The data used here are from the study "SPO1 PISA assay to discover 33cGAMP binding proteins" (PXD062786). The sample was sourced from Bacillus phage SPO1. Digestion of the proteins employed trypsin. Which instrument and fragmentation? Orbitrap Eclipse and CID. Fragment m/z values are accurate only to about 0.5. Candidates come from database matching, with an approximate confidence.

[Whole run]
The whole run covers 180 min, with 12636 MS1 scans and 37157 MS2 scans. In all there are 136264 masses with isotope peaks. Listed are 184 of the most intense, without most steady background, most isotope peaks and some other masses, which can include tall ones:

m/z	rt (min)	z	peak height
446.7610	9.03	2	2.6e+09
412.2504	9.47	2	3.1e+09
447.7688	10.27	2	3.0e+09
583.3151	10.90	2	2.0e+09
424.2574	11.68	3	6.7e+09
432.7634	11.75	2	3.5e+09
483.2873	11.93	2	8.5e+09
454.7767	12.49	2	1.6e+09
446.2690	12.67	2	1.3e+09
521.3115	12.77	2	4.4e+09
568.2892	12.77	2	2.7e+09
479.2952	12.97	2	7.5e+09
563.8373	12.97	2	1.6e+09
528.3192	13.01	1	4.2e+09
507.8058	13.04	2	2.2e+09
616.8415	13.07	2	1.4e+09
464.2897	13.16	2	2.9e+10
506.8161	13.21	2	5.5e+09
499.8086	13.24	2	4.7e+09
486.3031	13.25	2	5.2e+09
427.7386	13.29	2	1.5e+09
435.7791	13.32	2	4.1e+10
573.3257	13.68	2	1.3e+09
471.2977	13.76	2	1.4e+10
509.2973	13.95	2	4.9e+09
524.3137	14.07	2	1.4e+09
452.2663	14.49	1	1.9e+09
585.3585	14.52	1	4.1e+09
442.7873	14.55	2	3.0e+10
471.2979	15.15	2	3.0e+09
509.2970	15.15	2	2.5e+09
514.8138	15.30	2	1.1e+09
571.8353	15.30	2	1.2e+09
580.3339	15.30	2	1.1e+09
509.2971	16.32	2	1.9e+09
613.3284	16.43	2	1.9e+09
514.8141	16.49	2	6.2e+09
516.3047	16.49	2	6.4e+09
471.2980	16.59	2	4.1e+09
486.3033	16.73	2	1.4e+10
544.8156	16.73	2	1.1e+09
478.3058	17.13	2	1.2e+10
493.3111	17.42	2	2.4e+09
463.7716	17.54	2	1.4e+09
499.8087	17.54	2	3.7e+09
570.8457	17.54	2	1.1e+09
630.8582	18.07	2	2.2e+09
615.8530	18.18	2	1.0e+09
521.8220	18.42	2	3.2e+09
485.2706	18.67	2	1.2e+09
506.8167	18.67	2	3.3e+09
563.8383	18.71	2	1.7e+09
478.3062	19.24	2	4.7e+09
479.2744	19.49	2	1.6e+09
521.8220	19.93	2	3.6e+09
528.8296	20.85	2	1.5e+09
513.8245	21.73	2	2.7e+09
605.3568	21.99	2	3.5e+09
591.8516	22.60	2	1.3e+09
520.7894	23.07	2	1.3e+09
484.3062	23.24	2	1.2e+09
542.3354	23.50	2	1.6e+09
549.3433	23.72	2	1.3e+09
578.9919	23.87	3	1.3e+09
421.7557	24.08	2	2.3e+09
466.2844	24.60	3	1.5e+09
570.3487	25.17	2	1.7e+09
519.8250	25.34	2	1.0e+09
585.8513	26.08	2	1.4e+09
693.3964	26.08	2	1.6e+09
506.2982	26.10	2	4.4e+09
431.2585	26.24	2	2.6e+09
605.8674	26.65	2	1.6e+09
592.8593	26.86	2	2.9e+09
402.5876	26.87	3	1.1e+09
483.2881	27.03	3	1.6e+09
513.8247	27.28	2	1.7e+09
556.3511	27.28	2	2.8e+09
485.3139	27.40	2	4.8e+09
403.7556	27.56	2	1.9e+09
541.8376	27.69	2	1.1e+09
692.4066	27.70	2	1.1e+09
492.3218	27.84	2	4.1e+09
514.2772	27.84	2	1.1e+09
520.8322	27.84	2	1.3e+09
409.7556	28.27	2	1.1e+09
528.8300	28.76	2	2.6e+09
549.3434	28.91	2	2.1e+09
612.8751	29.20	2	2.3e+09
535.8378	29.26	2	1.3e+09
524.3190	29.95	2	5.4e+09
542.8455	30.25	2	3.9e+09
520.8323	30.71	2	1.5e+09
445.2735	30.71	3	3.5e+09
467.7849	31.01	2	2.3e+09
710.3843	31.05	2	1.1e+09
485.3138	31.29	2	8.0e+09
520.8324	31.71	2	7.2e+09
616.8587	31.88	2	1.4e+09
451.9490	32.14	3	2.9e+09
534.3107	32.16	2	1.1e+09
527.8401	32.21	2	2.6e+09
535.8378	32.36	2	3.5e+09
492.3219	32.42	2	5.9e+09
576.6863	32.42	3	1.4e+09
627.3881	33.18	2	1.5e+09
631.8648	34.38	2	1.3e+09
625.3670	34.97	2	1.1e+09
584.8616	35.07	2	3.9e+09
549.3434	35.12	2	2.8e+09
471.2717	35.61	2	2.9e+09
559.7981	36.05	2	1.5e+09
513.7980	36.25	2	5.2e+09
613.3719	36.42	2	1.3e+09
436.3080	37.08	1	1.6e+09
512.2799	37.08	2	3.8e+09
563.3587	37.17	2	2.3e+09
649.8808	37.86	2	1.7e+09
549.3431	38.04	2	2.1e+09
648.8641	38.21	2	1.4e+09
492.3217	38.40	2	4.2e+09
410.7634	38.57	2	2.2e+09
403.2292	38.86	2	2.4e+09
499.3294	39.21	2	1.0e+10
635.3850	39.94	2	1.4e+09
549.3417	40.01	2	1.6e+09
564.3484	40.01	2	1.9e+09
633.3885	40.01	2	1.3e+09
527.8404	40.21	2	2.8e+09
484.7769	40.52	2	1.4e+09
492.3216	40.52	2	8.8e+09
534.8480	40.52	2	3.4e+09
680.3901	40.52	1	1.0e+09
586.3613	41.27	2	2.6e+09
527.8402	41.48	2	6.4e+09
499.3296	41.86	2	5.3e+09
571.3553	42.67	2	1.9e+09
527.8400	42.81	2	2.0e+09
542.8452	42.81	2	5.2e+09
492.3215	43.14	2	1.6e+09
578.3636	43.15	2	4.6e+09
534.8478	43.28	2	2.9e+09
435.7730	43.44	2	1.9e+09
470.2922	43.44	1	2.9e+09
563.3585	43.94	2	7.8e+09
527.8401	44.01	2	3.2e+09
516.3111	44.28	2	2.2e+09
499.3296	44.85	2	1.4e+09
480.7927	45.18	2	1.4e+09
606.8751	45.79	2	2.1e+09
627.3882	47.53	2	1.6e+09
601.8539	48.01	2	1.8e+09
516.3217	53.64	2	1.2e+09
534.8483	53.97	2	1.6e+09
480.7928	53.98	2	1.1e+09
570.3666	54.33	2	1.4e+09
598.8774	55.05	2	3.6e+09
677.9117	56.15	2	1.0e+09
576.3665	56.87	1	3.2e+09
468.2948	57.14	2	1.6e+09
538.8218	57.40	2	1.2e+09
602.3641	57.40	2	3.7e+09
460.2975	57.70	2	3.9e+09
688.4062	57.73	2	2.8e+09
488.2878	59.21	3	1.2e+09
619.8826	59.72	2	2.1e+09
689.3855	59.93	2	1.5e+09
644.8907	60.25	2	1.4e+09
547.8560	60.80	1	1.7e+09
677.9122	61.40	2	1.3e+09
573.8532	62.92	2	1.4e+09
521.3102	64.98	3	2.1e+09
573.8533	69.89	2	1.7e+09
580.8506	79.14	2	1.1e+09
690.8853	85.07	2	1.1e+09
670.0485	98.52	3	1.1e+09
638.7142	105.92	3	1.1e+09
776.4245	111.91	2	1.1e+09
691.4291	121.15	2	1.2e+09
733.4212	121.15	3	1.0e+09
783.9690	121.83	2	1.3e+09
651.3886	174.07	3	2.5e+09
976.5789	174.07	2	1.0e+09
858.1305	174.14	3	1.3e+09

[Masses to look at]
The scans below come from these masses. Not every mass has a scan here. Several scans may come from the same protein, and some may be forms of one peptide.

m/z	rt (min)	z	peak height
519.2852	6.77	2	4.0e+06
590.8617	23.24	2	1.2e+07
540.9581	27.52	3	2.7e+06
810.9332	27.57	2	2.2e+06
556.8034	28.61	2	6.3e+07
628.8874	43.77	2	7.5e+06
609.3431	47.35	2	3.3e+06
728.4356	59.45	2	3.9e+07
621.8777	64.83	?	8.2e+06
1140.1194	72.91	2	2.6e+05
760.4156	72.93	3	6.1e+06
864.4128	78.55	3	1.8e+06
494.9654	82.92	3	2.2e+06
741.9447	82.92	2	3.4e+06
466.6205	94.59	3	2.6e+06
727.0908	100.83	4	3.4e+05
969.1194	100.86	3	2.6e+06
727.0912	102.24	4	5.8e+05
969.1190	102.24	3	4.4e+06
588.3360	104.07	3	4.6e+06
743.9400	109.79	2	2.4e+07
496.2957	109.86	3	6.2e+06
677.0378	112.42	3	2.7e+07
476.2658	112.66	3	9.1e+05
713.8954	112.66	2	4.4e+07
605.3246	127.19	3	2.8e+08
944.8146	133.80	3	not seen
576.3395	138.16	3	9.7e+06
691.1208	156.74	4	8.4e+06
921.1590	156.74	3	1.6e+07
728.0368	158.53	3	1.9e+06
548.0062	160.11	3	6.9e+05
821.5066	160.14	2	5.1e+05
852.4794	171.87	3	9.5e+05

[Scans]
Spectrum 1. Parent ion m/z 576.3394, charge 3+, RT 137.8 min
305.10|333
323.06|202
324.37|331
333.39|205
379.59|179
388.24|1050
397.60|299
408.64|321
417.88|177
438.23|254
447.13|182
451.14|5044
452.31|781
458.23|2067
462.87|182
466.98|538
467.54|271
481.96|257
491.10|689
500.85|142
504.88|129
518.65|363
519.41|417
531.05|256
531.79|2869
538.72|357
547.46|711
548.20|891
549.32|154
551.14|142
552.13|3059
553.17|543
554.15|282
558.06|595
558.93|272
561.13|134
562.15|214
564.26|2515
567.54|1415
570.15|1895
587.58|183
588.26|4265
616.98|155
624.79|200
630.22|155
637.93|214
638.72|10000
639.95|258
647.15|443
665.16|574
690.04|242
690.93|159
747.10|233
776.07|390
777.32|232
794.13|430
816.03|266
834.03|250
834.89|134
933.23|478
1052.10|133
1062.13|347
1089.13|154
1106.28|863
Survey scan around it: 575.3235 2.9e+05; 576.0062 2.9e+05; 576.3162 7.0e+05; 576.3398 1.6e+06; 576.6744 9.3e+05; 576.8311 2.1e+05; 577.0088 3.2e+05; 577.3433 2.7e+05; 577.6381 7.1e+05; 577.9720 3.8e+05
Candidate sequences:
1. [+304.2071]-DVDLSVELTK[+304.2071]: firm
Fragment annotation: b9 2+ (638.72); y1 (451.14); b8 2+ (588.26); y2 (552.13); b7 2+ (531.79); b6-H2O 2+ (458.23); parent-H2O 3+ (570.15); y1 isotope (452.31); y3 (665.16); y2 isotope (553.17); b6 (933.23); y3-H2O (647.15); y4 (794.13); b4 (747.10); y4-NH3 (777.32)

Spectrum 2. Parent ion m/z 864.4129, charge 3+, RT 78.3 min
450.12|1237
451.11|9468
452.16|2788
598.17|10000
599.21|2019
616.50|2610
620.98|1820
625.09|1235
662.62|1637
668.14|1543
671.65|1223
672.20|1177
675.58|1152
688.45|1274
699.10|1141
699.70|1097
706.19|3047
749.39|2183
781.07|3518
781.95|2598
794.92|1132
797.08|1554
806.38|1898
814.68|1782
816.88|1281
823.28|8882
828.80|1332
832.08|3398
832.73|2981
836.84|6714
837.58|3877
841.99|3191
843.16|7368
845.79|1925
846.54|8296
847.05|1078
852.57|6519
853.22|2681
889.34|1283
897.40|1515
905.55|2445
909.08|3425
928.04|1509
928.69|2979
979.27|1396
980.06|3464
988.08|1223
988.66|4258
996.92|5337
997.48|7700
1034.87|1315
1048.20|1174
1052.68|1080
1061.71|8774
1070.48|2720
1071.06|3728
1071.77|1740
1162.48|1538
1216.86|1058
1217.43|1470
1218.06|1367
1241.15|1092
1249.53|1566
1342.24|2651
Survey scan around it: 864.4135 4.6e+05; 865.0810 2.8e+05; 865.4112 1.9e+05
Candidate sequences:
1. [+304.2071]-M[+15.9949]DTIQANM[+31.9898]TSSMDNTFK[+304.2071]: tentative
2. [+304.2071]-M[+15.9949]DTIQANMTSSM[+31.9898]DNTFK[+304.2071]: speculative
Protein: Gp18.3 (18.3, B6V2Q9)
Fragment annotation, assuming the first: y2 (598.17); y1 (451.11); b12-H2O 2+ (823.28); b15 2+ (997.48); b16 2+ (1071.06); b4 (781.07); b6 (980.06); b5 (909.08); b12 2+ (832.08); y12 2+ (841.99); y16 2+ (1070.48); y10 2+ (749.39); y2 isotope (599.21); y11 2+ (806.38); b3 (668.14); y3 (699.10)

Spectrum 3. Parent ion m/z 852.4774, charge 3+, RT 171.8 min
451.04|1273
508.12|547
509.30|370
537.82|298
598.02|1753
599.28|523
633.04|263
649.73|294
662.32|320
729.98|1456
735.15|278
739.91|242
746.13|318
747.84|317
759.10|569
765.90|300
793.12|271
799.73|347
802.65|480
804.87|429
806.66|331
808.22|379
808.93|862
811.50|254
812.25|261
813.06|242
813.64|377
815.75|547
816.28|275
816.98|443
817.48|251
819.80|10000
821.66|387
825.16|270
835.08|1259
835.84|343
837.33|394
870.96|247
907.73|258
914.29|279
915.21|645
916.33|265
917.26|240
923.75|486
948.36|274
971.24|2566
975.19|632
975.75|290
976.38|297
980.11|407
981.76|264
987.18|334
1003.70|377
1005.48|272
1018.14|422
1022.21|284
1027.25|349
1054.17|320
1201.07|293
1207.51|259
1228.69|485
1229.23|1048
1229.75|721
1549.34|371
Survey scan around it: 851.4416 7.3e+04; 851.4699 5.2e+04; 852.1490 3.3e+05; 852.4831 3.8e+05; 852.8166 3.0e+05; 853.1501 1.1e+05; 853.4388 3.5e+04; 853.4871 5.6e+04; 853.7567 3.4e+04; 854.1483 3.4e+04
Candidate sequences: no peptide assigned

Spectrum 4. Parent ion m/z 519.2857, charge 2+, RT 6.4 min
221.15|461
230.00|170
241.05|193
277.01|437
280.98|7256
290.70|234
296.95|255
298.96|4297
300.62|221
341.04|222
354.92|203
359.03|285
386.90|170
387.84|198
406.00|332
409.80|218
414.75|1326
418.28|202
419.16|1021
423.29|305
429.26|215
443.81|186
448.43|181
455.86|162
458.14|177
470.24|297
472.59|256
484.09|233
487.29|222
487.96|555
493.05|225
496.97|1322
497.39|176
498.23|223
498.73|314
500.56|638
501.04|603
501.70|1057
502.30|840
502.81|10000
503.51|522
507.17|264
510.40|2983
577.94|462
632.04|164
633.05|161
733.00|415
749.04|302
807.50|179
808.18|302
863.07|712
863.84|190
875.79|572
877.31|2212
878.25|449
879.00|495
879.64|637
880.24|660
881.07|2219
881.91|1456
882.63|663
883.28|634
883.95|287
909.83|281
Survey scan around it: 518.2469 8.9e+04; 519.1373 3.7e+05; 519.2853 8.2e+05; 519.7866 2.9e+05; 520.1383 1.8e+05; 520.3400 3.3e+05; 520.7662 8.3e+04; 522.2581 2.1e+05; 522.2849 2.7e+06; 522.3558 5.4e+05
Candidate sequences:
1. [+304.2071]-TTAGNNR: tentative
Fragment annotation: parent-H2O 2+ (510.40); b2 (507.17)

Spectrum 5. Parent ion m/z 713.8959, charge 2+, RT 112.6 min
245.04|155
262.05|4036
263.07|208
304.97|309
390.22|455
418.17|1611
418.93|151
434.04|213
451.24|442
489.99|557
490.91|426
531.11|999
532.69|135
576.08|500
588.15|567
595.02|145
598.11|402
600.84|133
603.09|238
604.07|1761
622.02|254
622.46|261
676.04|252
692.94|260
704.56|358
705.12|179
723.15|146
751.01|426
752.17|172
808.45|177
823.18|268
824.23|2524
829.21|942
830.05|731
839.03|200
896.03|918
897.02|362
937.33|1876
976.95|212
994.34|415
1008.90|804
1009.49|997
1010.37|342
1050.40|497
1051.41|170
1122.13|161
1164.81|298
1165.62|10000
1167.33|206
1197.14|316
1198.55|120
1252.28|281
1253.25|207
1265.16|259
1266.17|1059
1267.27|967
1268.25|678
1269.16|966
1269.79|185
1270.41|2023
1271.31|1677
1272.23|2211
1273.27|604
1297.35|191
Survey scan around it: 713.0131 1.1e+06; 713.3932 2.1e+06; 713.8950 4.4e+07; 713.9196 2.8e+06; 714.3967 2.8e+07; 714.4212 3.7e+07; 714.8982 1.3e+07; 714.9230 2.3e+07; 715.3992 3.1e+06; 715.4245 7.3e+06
Candidate sequences:
1. [+304.2071]-LLGYGEIDSR: firm
Protein: Gp18.3 (18.3, B6V2Q9)
Fragment annotation: b8 (1165.62); y2 (262.05); b6 (937.33); b1 (418.17); b2 (531.11); y9 (1009.49); y8 (896.03); b3 (588.15); y4 (489.99); b7 (1050.40); a1 (390.22); y8 isotope (897.02); y9 isotope (1010.37); y6 (676.04); b7 isotope (1051.41)

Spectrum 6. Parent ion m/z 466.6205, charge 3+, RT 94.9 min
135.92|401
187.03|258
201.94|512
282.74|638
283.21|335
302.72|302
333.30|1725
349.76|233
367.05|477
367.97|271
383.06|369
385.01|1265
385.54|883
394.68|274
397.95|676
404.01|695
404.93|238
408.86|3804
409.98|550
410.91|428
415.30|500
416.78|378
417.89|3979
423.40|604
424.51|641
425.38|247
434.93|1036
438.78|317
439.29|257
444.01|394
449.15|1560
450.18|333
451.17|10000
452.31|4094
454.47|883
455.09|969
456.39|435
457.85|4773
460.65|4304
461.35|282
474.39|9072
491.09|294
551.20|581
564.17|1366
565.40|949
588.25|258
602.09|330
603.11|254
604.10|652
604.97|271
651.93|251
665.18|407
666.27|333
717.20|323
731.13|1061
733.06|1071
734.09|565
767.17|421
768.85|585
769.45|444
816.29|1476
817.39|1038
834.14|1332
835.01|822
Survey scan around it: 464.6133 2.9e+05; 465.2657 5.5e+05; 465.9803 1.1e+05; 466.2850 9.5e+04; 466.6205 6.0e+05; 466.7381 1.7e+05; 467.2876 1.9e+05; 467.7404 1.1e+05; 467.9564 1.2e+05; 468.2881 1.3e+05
Candidate sequences:
1. [+304.2071]-EGLETLK[+304.2071]: fair
Fragment annotation: y1 (451.17); b6 2+ (474.39); parent-H2O 3+ (460.65); y1 isotope (452.31); b5 2+ (417.89); b5-H2O 2+ (408.86); y3 2+ (333.30); b5-H2O (816.29); y2 (564.17); b5 (834.14); b4 (733.06); y5 2+ (454.47); b5 isotope (835.01); b3 (604.10); b4 isotope (734.09); y3 (665.18); b2 (491.09); b3 isotope (604.97)

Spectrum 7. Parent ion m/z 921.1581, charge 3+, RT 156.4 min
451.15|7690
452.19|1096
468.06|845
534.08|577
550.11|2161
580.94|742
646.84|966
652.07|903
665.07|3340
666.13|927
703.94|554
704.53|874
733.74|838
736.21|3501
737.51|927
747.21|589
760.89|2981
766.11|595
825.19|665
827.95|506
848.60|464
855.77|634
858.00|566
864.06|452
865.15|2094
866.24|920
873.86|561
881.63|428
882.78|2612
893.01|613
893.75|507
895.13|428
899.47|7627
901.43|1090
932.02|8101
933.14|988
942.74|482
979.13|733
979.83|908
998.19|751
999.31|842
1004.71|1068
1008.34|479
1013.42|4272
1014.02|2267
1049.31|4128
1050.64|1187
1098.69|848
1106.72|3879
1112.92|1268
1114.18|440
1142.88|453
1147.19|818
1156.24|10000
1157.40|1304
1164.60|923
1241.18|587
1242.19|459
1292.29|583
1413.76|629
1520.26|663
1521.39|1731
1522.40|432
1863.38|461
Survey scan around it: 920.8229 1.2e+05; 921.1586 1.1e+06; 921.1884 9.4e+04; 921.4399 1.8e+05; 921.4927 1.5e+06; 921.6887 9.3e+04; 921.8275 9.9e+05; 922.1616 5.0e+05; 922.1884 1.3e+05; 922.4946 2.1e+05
Candidate sequences:
1. [+304.2071]-YLANVNGQQDIQDVYADVK[+304.2071]: firm
Fragment annotation: b18 2+ (1156.24); b14 2+ (932.02); y1 (451.15); y5 (899.47); b15 2+ (1013.42); b16 2+ (1049.31); b17 2+ (1106.72); y4 (736.21); y3 (665.07); b11 2+ (760.89); y13-H2O 2+ or b13 2+ (882.78); y2 (550.11); b5 (865.15); y1 isotope (452.19); b15-H2O 2+ or b15-NH3 2+ (1004.71); b9 2+ (646.84); y3 isotope (666.13); b8 (1164.60); b5 isotope (866.24); b3 (652.07); b10 2+ (704.53); b1 (468.06); b4 (766.11); b9 (1292.29); a7 (1008.34)

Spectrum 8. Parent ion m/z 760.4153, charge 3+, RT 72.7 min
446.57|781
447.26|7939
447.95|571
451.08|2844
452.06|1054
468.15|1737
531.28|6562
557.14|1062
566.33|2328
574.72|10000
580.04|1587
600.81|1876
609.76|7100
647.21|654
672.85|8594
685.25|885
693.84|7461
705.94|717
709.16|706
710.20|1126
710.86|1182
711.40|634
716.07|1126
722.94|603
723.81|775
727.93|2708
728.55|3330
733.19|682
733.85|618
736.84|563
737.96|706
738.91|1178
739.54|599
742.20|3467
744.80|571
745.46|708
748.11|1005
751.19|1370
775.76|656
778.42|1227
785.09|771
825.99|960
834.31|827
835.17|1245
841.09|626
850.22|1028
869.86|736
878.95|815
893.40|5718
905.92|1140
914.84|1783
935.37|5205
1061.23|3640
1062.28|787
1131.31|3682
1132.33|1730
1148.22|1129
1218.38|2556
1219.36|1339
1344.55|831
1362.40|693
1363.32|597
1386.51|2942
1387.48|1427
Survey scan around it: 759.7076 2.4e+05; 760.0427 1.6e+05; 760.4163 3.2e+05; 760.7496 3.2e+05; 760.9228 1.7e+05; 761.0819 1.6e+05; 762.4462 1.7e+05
Candidate sequences:
1. [+304.2071]-VQSTNTPVSPAPSEEK[+304.2071]: firm
Fragment annotation: y8 2+ (574.72); y10 2+ (672.85); y5 2+ (447.26); b11 2+ (693.84); b9 2+ (609.76); y7 2+ (531.28); y5 (893.40); b6 (935.37); b8 (1131.31); y7 (1061.23); b12 2+ (742.20); b11 (1386.51); y1 (451.08); b9 (1218.38); b8 2+ (566.33); b9-H2O 2+ (600.81); b15 2+ (914.84); b6 2+ (468.15); b8 isotope (1132.33); y2 (580.04); b11 isotope (1387.48); b9 isotope (1219.36); b15-H2O 2+ (905.92); y8 (1148.22); b8-H2O 2+ (557.14); y1 isotope (452.06); b14 2+ (850.22); y10 (1344.55); b5 (834.31); y7 isotope (1062.28); y3 (709.16); b12-H2O 2+ (733.19)

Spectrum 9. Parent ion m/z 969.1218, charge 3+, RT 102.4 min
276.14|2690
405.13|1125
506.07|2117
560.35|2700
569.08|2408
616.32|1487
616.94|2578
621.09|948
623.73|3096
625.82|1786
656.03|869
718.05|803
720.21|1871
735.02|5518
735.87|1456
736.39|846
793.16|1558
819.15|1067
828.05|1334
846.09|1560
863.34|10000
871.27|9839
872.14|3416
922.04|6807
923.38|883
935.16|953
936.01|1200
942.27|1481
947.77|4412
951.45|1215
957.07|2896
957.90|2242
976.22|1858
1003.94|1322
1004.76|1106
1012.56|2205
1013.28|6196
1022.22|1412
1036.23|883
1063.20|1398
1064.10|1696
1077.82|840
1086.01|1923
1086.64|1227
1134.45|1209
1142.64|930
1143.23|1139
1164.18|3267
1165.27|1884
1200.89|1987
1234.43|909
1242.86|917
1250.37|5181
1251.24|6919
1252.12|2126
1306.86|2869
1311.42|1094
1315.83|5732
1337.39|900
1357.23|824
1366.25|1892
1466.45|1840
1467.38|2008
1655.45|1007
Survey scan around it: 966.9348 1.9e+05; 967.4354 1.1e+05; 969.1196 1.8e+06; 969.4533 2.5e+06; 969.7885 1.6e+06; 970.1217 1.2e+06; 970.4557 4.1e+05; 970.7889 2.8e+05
Candidate sequences:
1. [+304.2071]-M[+15.9949]NNLENTLSEQM[+15.9949]TSLQNDTETR: firm
Protein: Gp18.3 (18.3, B6V2Q9)
Fragment annotation: y7 (863.34); b12 2+ (871.27); b19 2+ (1251.24); b13 2+ or b5 (922.04); b20 2+ (1315.83); y6 (735.02); b8 (1250.37); y10 (1164.18); y2 (276.14); y4 (506.07); b10 isotope (1467.38); b18 2+ (1200.89); b16 2+ (1086.01); b21 2+ (1366.25); y10 isotope (1165.27); y12 2+ (720.21); y8 (976.22); b10 (1466.45); y7-NH3 (846.09); b4 (793.16); y6 isotope (735.87); b15 2+ (1022.22); y9 (1063.20); y14 2+ (828.05); b17 2+ (1143.23); y3 (405.13); y11 (1311.42); y14-H2O 2+ (819.15); y14 (1655.45); y16 2+ (935.16); y5 (621.09); b9 (1337.39); b6 (1036.23); y11 2+ (656.03); y6-NH3 (718.05)

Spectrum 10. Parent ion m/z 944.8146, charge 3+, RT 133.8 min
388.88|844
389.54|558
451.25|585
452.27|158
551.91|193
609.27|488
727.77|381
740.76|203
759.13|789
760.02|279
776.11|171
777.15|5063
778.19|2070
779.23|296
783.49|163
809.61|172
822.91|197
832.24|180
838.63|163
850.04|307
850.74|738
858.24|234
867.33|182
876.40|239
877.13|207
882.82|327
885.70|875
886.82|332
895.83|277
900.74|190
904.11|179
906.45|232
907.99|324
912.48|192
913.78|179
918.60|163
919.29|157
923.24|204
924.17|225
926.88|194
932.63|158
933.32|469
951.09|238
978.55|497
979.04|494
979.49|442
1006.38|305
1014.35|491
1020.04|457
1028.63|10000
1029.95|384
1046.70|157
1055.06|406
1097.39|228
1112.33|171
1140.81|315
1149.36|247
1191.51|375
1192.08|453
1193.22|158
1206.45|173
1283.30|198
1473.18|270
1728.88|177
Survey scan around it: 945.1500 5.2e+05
Candidate sequences:
1. [+304.2071]-EGFSESSEDSINLAEGVPAGTK[+304.2071]: good
Protein: Gp18.3 (18.3, B6V2Q9)
Fragment annotation: b17 2+ (1028.63); y5 (777.15); y5 isotope (778.19); b14 2+ (885.70); y5 2+ (388.88); y1 (451.25); b16 2+ (979.04); y3 (609.27); y7 (933.32); b11-H2O 2+ (727.77); y6 (876.40); y1 isotope (452.27)

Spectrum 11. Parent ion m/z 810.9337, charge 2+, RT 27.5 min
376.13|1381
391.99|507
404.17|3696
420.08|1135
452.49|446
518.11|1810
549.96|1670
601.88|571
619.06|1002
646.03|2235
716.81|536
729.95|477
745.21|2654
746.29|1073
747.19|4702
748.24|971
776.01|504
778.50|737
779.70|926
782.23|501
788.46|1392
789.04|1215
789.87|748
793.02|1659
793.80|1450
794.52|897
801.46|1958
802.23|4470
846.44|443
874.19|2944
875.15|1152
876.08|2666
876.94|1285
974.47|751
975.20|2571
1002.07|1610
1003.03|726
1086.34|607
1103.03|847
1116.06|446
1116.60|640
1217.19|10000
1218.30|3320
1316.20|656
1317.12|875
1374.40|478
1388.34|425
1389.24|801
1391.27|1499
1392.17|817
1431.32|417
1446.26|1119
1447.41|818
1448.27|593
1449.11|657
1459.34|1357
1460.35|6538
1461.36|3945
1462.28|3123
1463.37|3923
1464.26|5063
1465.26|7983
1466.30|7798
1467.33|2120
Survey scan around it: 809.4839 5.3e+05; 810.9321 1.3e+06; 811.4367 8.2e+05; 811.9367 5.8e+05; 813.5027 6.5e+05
Candidate sequences:
1. [+304.2071]-VNQVEQNTTQR: firm
Protein: Gp18.3 (18.3, B6V2Q9)
Fragment annotation: y10 (1217.19); y6 (747.19); b1 or y3 (404.17); y10 isotope (1218.30); b5 (874.19); y7 (876.08); b4 (745.21); y8 (975.20); b3 (646.03); parent-H2O 2+ (801.46); b2 (518.11); b6 (1002.07); a1 (376.13); y7 isotope (876.94); b5 isotope (875.15); b10 (1446.26); b4 isotope (746.29); y5 (619.06); y6 isotope (748.24); b10 isotope (1447.41); b6 isotope (1003.03); y9-NH3 (1086.34); y5-NH3 (601.88); y6-NH3 (729.95)

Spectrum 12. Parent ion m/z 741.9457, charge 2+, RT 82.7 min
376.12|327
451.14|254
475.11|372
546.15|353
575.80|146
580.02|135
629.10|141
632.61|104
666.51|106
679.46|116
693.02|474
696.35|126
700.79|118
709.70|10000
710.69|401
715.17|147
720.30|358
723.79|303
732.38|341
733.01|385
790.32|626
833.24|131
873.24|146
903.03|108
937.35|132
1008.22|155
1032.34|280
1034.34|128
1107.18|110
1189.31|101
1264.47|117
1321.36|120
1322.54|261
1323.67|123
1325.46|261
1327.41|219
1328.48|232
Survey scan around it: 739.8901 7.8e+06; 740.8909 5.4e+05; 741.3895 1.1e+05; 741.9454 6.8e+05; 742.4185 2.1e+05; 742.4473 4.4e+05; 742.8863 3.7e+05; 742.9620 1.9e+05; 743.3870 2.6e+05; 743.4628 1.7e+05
Candidate sequences:
1. [+304.2071]-AVAM[+15.9949]PLEK[+304.2071]: firm
Fragment annotation: parent-H2O 2+ (733.01); b2 (475.11); b3 (546.15); b1 (376.12); b7 (1032.34); y1 (451.14)

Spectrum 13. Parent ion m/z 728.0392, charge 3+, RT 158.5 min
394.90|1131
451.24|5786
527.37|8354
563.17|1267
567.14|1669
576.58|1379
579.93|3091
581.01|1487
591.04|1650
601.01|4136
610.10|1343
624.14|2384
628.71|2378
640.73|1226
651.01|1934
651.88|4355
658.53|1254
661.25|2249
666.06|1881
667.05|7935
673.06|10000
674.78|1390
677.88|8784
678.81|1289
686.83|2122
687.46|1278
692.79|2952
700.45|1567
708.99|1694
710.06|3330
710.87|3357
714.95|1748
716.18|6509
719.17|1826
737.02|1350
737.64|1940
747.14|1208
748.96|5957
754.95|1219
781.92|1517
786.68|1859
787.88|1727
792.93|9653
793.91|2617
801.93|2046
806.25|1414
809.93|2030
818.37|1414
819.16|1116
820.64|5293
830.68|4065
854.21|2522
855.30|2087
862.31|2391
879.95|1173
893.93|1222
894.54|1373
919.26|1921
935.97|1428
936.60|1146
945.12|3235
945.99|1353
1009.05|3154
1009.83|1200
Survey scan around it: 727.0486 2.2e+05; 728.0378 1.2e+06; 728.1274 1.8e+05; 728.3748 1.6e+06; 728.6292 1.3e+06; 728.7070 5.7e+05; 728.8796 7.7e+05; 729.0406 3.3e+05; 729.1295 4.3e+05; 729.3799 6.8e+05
Candidate sequences:
1. [+304.2071]-TAIYTQAFTATEGQTQF: fair
Protein: Gp18.3 (18.3, B6V2Q9), if the peptide is right
Fragment annotation: b12-H2O 2+ (792.93); b10-H2O 2+ (677.88); b8 2+ (601.01); b13 2+ (830.68); b15 2+ (945.12); b16 2+ (1009.05); b10 2+ (686.83); b12 2+ (801.93); b11 2+ (737.64); b14 2+ (894.54)

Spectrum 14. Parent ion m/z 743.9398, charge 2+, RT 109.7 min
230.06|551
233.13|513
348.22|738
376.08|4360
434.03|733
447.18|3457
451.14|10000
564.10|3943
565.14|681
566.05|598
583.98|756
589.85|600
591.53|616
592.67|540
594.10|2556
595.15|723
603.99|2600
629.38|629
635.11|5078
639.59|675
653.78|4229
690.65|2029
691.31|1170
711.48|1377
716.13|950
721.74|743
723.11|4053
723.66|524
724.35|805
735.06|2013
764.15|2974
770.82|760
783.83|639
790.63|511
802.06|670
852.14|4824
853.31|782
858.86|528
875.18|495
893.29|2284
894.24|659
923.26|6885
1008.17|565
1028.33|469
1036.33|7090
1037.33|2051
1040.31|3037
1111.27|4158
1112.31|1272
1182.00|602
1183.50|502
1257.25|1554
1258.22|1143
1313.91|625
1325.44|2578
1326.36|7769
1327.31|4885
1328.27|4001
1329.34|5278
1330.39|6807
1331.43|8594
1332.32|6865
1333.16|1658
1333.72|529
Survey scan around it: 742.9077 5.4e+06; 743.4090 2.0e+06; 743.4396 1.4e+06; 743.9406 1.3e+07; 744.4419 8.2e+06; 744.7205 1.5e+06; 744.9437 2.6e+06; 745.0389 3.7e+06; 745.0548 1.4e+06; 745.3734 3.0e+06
Candidate sequences:
1. [+304.2071]-AAFEEAIK[+304.2071]: firm
Fragment annotation: y1 (451.14); b7 (1036.33); b6 (923.26); y3 (635.11); b5 (852.14); b1 (376.08); y7 (1111.27); b4 (723.11); y2 (564.10); y5 2+ or b2 (447.18); y6 (1040.31); y4 (764.15); b3 (594.10); y5 (893.29); b7 isotope (1037.33); y7 isotope (1112.31); b5 isotope (853.31); y1-NH3 (434.03); b3 isotope (595.15); y2 isotope (565.14); y5 isotope (894.24); y5-H2O (875.18)

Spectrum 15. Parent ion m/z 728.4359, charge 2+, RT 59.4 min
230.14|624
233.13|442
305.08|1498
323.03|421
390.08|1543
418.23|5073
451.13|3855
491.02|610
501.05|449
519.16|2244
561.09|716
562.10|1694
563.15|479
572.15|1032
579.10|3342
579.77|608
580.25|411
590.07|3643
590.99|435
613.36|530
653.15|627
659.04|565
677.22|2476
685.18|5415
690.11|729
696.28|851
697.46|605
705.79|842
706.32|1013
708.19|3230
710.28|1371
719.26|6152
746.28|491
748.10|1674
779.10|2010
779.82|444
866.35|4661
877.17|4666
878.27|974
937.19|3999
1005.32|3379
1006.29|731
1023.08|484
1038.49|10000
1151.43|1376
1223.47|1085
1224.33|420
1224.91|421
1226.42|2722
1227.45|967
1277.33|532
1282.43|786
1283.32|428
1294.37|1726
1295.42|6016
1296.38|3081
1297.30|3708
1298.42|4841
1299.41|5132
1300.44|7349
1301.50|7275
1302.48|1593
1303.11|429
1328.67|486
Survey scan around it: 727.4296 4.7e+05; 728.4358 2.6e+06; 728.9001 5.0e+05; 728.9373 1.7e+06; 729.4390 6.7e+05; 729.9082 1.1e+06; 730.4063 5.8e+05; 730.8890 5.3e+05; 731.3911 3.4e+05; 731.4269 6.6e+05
Candidate sequences:
1. [+304.2071]-LTASAEQK[+304.2071]: firm
Protein: Gp18.3 (18.3, B6V2Q9)
Fragment annotation: y7 (1038.49); parent-H2O 2+ (719.26); b1 (418.23); b6 (877.17); y5 (866.35); y6 (937.19); y1 (451.13); b3 (590.07); b7 (1005.32); y2 (579.10); y3 (708.19); b4 (677.22); b2 (519.16); y4 (779.10); a3 or y2-NH3 (562.10); b5 (748.10); a1 or y4 2+ (390.08); b3-H2O (572.15); b6 isotope (878.27); b7 isotope (1006.29); y3-H2O (690.11); y2-H2O (561.09); a2 (491.02); b4-H2O (659.04); b2-H2O (501.05); b3 isotope (590.99)

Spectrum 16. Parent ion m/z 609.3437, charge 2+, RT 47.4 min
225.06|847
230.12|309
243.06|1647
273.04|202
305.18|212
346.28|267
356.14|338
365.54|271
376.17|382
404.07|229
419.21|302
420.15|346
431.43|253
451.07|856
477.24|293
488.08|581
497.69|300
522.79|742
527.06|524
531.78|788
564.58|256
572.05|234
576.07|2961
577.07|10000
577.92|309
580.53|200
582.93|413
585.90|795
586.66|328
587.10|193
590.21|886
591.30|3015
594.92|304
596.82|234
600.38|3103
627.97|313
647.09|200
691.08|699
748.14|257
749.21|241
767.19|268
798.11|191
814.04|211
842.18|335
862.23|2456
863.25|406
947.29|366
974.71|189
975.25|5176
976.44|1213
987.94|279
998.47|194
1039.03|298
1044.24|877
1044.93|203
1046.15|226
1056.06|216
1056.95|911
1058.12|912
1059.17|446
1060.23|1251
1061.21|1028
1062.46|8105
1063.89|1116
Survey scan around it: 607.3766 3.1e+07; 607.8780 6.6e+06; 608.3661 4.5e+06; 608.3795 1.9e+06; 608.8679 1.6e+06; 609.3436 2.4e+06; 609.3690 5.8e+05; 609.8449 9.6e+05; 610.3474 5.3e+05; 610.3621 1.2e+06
Candidate sequences:
1. [+304.2071]-ATITGNISH: firm
Protein: Gp18.3 (18.3, B6V2Q9)
Fragment annotation: b8 (1062.46); b7 (975.25); parent-H2O 2+ (600.38); b6 (862.23); y2 (243.06); b7 isotope (976.44); b3 (590.21); b8-H2O (1044.24); y2-H2O (225.06); y5 (527.06); b6 isotope (863.25); b1 (376.17); y3 (356.14); y8 (842.18); b2 (477.24); b5 (748.14); b3-H2O (572.05)

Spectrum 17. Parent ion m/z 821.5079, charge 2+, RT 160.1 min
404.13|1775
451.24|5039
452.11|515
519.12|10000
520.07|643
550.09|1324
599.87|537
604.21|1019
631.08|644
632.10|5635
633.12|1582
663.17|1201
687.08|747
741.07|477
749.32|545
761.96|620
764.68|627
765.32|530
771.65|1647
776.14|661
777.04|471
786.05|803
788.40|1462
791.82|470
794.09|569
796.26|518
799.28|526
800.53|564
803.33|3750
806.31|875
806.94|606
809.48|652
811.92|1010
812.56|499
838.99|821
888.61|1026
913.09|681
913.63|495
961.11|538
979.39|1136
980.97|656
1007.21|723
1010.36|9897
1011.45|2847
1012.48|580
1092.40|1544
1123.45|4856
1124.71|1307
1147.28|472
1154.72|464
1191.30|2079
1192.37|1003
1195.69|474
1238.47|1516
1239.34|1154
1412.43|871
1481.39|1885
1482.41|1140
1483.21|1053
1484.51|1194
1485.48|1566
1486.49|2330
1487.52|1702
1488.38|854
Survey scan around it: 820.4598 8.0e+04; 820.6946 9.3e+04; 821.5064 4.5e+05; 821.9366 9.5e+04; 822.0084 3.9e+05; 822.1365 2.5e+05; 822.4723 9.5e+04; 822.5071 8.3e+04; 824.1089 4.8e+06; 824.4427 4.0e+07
Candidate sequences:
1. [+304.2071]-VDIPSYLVK[+304.2071]: firm
Fragment annotation: b2 (519.12); y6 (1010.36); b3 (632.10); y1 (451.24); y7 (1123.45); y6 isotope (1011.45); b8 (1191.30); b1 (404.13); b3 isotope (633.12); b7 (1092.40); y8 (1238.47); y2 (550.09); y3 (663.17); y8 isotope (1239.34); b6 (979.39); a3 (604.21); b8 isotope (1192.37); b2 isotope (520.07); y1 isotope (452.11)

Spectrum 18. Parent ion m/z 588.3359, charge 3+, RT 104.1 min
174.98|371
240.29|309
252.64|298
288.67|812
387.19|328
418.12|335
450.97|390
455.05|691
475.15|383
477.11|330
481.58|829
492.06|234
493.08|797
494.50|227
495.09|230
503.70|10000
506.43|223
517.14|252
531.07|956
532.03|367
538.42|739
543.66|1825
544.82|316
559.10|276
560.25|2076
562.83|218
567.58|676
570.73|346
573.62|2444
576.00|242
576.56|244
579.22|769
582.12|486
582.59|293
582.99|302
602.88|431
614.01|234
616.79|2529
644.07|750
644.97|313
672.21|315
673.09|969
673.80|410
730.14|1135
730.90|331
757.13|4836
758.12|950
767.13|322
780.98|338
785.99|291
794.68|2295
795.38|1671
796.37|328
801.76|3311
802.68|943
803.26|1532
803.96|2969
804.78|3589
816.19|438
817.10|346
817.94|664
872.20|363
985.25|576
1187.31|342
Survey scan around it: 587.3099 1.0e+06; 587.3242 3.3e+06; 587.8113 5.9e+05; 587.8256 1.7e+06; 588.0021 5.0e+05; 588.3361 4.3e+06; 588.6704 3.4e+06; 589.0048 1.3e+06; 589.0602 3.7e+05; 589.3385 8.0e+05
Candidate sequences:
1. [+304.2071]-RDLTTDLIINER: firm
Fragment annotation: b6 2+ (503.70); y6 (757.13); b8 2+ (616.79); b11 2+ (794.68); b7 2+ (560.25); b10 2+ (730.14); b9 2+ (673.09); y4 (531.07); y6 isotope (758.12); b2 2+ (288.67); y5 (644.07); y1 (174.98); y4 isotope (532.03); y7 (872.20); y10 (1187.31); y3 (418.12); b3-NH3 (672.21); y5 isotope (644.97); b2-NH3 (559.10); b2 (576.00)

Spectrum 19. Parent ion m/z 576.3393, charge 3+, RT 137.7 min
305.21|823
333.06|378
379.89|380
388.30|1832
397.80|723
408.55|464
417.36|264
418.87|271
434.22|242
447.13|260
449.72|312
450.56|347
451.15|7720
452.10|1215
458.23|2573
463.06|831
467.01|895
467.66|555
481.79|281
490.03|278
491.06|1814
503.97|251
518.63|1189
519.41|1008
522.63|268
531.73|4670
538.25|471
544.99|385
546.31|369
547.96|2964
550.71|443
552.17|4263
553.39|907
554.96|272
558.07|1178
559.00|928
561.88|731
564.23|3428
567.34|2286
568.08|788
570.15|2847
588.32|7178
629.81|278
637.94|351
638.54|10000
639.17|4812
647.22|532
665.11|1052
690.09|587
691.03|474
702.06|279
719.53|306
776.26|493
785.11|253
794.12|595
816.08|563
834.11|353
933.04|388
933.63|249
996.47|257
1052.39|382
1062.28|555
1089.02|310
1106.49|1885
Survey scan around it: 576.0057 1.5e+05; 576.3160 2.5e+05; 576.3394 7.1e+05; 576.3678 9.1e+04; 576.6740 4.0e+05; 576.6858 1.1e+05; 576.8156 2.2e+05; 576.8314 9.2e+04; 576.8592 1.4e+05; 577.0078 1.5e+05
The same precursor as scan 1 and at about the same time. Recurring here: that scan's b7 2+, b8 2+, b9 2+, y1, y2 and y3.
Candidate sequences:
1. [+304.2071]-DVDLSVELTK[+304.2071]: firm
Fragment annotation: b9 2+ (638.54); y1 (451.15); b8 2+ (588.32); b7 2+ (531.73); y2 (552.17); parent-H2O 3+ (570.15); b6-H2O 2+ (458.23); y6 2+ or a2 (491.06); y1 isotope (452.10); y3 (665.11); b6 2+ (467.01); b7 (1062.28); y5 2+ (447.13)

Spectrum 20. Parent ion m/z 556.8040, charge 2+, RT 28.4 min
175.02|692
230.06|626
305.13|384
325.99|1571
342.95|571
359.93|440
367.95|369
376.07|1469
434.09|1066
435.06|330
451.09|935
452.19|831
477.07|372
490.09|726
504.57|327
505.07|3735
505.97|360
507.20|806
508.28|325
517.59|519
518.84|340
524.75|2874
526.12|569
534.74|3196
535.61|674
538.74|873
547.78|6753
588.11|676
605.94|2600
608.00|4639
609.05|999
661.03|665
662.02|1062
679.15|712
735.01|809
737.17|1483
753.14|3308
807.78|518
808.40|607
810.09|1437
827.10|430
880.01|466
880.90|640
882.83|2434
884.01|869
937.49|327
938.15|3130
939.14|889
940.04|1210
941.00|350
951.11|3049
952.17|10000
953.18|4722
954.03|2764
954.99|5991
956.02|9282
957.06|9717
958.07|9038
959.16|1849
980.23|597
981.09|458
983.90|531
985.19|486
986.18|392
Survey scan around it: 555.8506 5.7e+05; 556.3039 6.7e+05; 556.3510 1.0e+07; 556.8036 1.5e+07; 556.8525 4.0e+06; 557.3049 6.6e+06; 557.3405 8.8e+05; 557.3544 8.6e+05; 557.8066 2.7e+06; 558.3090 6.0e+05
Candidate sequences:
1. [+304.2071]-AETFGQR: firm
Fragment annotation: parent-H2O 2+ (547.78); y5 (608.00); b2 (505.07); b4 (753.14); b6 (938.15); b3 (605.94); y6 (737.17); b1 (376.07); b5 (810.09); y5 isotope (609.05); b6 isotope (939.14); b4-H2O (735.01); y4 (507.20); y4-NH3 (490.09); y1 (175.02); b3-H2O (588.11); y3-NH3 (342.95); y3 (359.93); a2 (477.07); b2 isotope (505.97); y4 isotope (508.28)

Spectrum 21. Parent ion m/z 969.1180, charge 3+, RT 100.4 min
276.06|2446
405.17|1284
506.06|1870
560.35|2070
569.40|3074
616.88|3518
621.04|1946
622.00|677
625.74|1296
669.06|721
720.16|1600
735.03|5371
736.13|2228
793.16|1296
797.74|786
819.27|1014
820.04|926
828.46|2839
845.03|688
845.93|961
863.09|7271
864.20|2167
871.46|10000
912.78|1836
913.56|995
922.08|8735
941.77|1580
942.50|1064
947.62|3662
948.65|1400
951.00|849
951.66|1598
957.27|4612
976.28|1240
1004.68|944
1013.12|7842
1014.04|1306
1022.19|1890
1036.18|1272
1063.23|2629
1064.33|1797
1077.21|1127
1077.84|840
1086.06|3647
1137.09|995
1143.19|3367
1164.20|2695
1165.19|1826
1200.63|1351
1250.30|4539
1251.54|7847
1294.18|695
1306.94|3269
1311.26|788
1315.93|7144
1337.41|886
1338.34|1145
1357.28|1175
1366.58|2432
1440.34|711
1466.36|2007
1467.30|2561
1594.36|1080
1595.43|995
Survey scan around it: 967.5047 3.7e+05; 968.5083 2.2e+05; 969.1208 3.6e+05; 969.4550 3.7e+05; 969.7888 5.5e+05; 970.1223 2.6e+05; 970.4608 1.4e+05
The same precursor as scan 9, but 2 min earlier. Shared peaks include that scan's y6, y7, y8, y9, y10, y11, y12 2+ and y14 2+.
Candidate sequences:
1. [+304.2071]-M[+15.9949]NNLENTLSEQM[+15.9949]TSLQNDTETR: firm
Protein: Gp18.3 (18.3, B6V2Q9)
Fragment annotation: b12 2+ (871.46); b5 or b13 2+ (922.08); b19 2+ (1251.54); y7 (863.09); b20 2+ (1315.93); y6 (735.03); b8 (1250.30); b16 2+ (1086.06); b17 2+ (1143.19); y14 2+ (828.46); y10 (1164.20); y9 (1063.23); y2 (276.06); y6 isotope (736.13); y7 isotope (864.20); b10 (1466.36); y5 (621.04); b15 2+ (1022.19); y4 (506.06); b13-H2O 2+ (912.78); y10 isotope (1165.19); y9 isotope (1064.33); y12 2+ (720.16); b18 2+ (1200.63); b8 2+ (625.74); b4 (793.16); y3 (405.17); b6 (1036.18); y8 (976.28); b11 (1594.36); y14-H2O 2+ (819.27); b7 (1137.09); b11 isotope (1595.43); b9 (1337.41); y11 (1311.26); b11 2+ (797.74); b9 2+ (669.06); y11-NH3 (1294.18); y7-H2O (845.03); y5 isotope (622.00)

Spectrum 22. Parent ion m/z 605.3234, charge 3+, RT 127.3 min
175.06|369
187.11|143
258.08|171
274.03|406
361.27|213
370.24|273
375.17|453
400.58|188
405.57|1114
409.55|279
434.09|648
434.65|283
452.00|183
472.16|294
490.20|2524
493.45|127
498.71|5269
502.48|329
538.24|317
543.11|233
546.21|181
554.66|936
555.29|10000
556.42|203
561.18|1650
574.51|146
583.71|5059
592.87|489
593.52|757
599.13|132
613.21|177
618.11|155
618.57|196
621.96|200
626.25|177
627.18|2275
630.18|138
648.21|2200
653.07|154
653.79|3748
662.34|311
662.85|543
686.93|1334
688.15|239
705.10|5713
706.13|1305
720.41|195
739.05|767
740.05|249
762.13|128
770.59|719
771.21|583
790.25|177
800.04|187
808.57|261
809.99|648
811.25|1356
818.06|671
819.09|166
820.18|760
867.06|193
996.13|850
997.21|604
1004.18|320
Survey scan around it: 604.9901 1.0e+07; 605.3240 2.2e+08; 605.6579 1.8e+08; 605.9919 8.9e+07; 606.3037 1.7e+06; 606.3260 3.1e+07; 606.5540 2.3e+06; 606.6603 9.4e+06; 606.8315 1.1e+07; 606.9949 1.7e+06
Candidate sequences:
1. [+304.2071]-FSTVAGELGSADTVR: firm
Fragment annotation: b8 2+ (555.29); y7 (705.10); b7 2+ (498.71); b9 2+ (583.71); b11-H2O 2+ (653.79); y4 or b7-NH3 2+ (490.20); b10 2+ (627.18); y6 (648.21); y5 (561.18); b14-H2O 2+ (811.25); y7 isotope (706.13); b5 2+ (405.57); b7 (996.13); b4 (739.05); b14 2+ (820.18); b13 2+ (770.59); y8 (818.06); b7 isotope (997.21); b11 2+ (662.85); y2 (274.03); y10 2+ (502.48); y10 (1004.18); y11 2+ (538.24); y8 2+ (409.55); b4 isotope (740.05); y5-H2O (543.11); y8 isotope (819.09)

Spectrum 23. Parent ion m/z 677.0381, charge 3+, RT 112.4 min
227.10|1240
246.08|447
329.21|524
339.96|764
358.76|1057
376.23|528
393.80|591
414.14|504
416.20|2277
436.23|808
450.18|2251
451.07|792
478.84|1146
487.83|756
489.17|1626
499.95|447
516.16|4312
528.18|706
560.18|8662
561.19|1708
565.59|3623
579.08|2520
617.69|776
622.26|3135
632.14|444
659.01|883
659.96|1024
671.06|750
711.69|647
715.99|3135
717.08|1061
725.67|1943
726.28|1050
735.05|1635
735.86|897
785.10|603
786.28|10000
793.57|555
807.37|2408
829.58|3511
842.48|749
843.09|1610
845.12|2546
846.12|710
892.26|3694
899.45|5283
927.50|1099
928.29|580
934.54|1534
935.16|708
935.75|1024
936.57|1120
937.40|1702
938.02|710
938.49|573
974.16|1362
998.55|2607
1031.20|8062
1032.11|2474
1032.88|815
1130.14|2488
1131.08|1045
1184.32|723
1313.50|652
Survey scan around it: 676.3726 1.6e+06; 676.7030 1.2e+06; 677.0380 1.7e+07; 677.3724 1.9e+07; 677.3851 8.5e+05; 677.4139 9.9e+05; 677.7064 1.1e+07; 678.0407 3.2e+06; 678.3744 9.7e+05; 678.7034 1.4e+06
Candidate sequences:
1. [+304.2071]-ALAPEIVGEEHYAVAR: firm
Fragment annotation: b5 (786.28); b3 (560.18); y9 (1031.20); b6 (899.45); y9 2+ (516.16); b14 2+ (892.26); y10 2+ (565.59); y11 2+ (622.26); y6 (715.99); b7 (998.55); y7 (845.12); y5 (579.08); y10 (1130.14); y9 isotope (1032.11); b12 2+ (807.37); y4 (416.20); b6 2+ (450.18); b11 2+ (725.67); b3 isotope (561.19); y13 2+ (735.05); b2 (489.17); b13 2+ (843.09); y8 (974.16); y6 isotope (717.08); y6 2+ (358.76); y10 isotope (1131.08); y8 2+ (487.83); parent-H2O 3+ (671.06); b9 (1184.32); y7 isotope (846.12); b8 2+ (528.18); b10 (1313.50); b1 (376.23); y2 (246.08)

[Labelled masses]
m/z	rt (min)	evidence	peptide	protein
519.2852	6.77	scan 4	[+304.2071]-TTAGNNR (only a guess)	-
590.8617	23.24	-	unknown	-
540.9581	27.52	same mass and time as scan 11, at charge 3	[+304.2071]-VNQVEQNTTQR	Gp18.3 (B6V2Q9)
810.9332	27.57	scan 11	[+304.2071]-VNQVEQNTTQR	Gp18.3 (B6V2Q9)
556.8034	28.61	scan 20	[+304.2071]-AETFGQR	-
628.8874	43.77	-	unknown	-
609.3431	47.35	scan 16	[+304.2071]-ATITGNISH	Gp18.3 (B6V2Q9)
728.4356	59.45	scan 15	[+304.2071]-LTASAEQK[+304.2071]	Gp18.3 (B6V2Q9)
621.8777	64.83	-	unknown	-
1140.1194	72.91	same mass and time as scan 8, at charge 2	[+304.2071]-VQSTNTPVSPAPSEEK[+304.2071]	-
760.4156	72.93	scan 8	[+304.2071]-VQSTNTPVSPAPSEEK[+304.2071]	-
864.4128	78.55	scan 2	[+304.2071]-M[+15.9949]DTIQANM[+31.9898]TSSMDNTFK[+304.2071] (site uncertain)	Gp18.3 (B6V2Q9)
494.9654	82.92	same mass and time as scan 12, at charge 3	[+304.2071]-AVAM[+15.9949]PLEK[+304.2071]	-
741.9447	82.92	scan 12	[+304.2071]-AVAM[+15.9949]PLEK[+304.2071]	-
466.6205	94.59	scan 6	[+304.2071]-EGLETLK[+304.2071] (uncertain)	-
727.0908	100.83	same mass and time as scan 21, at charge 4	[+304.2071]-M[+15.9949]NNLENTLSEQM[+15.9949]TSLQNDTETR	Gp18.3 (B6V2Q9)
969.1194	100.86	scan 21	[+304.2071]-M[+15.9949]NNLENTLSEQM[+15.9949]TSLQNDTETR	Gp18.3 (B6V2Q9)
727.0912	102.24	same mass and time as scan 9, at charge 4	[+304.2071]-M[+15.9949]NNLENTLSEQM[+15.9949]TSLQNDTETR	Gp18.3 (B6V2Q9)
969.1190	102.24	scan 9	[+304.2071]-M[+15.9949]NNLENTLSEQM[+15.9949]TSLQNDTETR	Gp18.3 (B6V2Q9)
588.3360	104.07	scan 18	[+304.2071]-RDLTTDLIINER	-
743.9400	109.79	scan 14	[+304.2071]-AAFEEAIK[+304.2071]	-
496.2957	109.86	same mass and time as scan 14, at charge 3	[+304.2071]-AAFEEAIK[+304.2071]	-
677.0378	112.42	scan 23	[+304.2071]-ALAPEIVGEEHYAVAR	-
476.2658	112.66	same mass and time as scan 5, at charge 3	[+304.2071]-LLGYGEIDSR	Gp18.3 (B6V2Q9)
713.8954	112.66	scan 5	[+304.2071]-LLGYGEIDSR	Gp18.3 (B6V2Q9)
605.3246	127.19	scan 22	[+304.2071]-FSTVAGELGSADTVR	-
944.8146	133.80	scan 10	[+304.2071]-EGFSESSEDSINLAEGVPAGTK[+304.2071]	Gp18.3 (B6V2Q9)
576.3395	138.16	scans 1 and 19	[+304.2071]-DVDLSVELTK[+304.2071]	-
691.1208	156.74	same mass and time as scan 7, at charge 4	[+304.2071]-YLANVNGQQDIQDVYADVK[+304.2071]	-
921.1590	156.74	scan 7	[+304.2071]-YLANVNGQQDIQDVYADVK[+304.2071]	-
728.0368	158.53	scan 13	[+304.2071]-TAIYTQAFTATEGQTQF (uncertain)	Gp18.3 (B6V2Q9), if the peptide is right
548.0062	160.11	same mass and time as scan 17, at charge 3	[+304.2071]-VDIPSYLVK[+304.2071]	-
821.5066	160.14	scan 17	[+304.2071]-VDIPSYLVK[+304.2071]	-
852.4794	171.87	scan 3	unknown	-

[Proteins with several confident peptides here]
- Scans 2, 5, 9, 10, 11, 15, 16 and 21: 7 peptides of Gp18.3 (18.3, B6V2Q9). These scans cover residues 72-93, 126-135, 147-196, 198-205 and 582-590 of its 696 residues. Scan 13 may belong here too.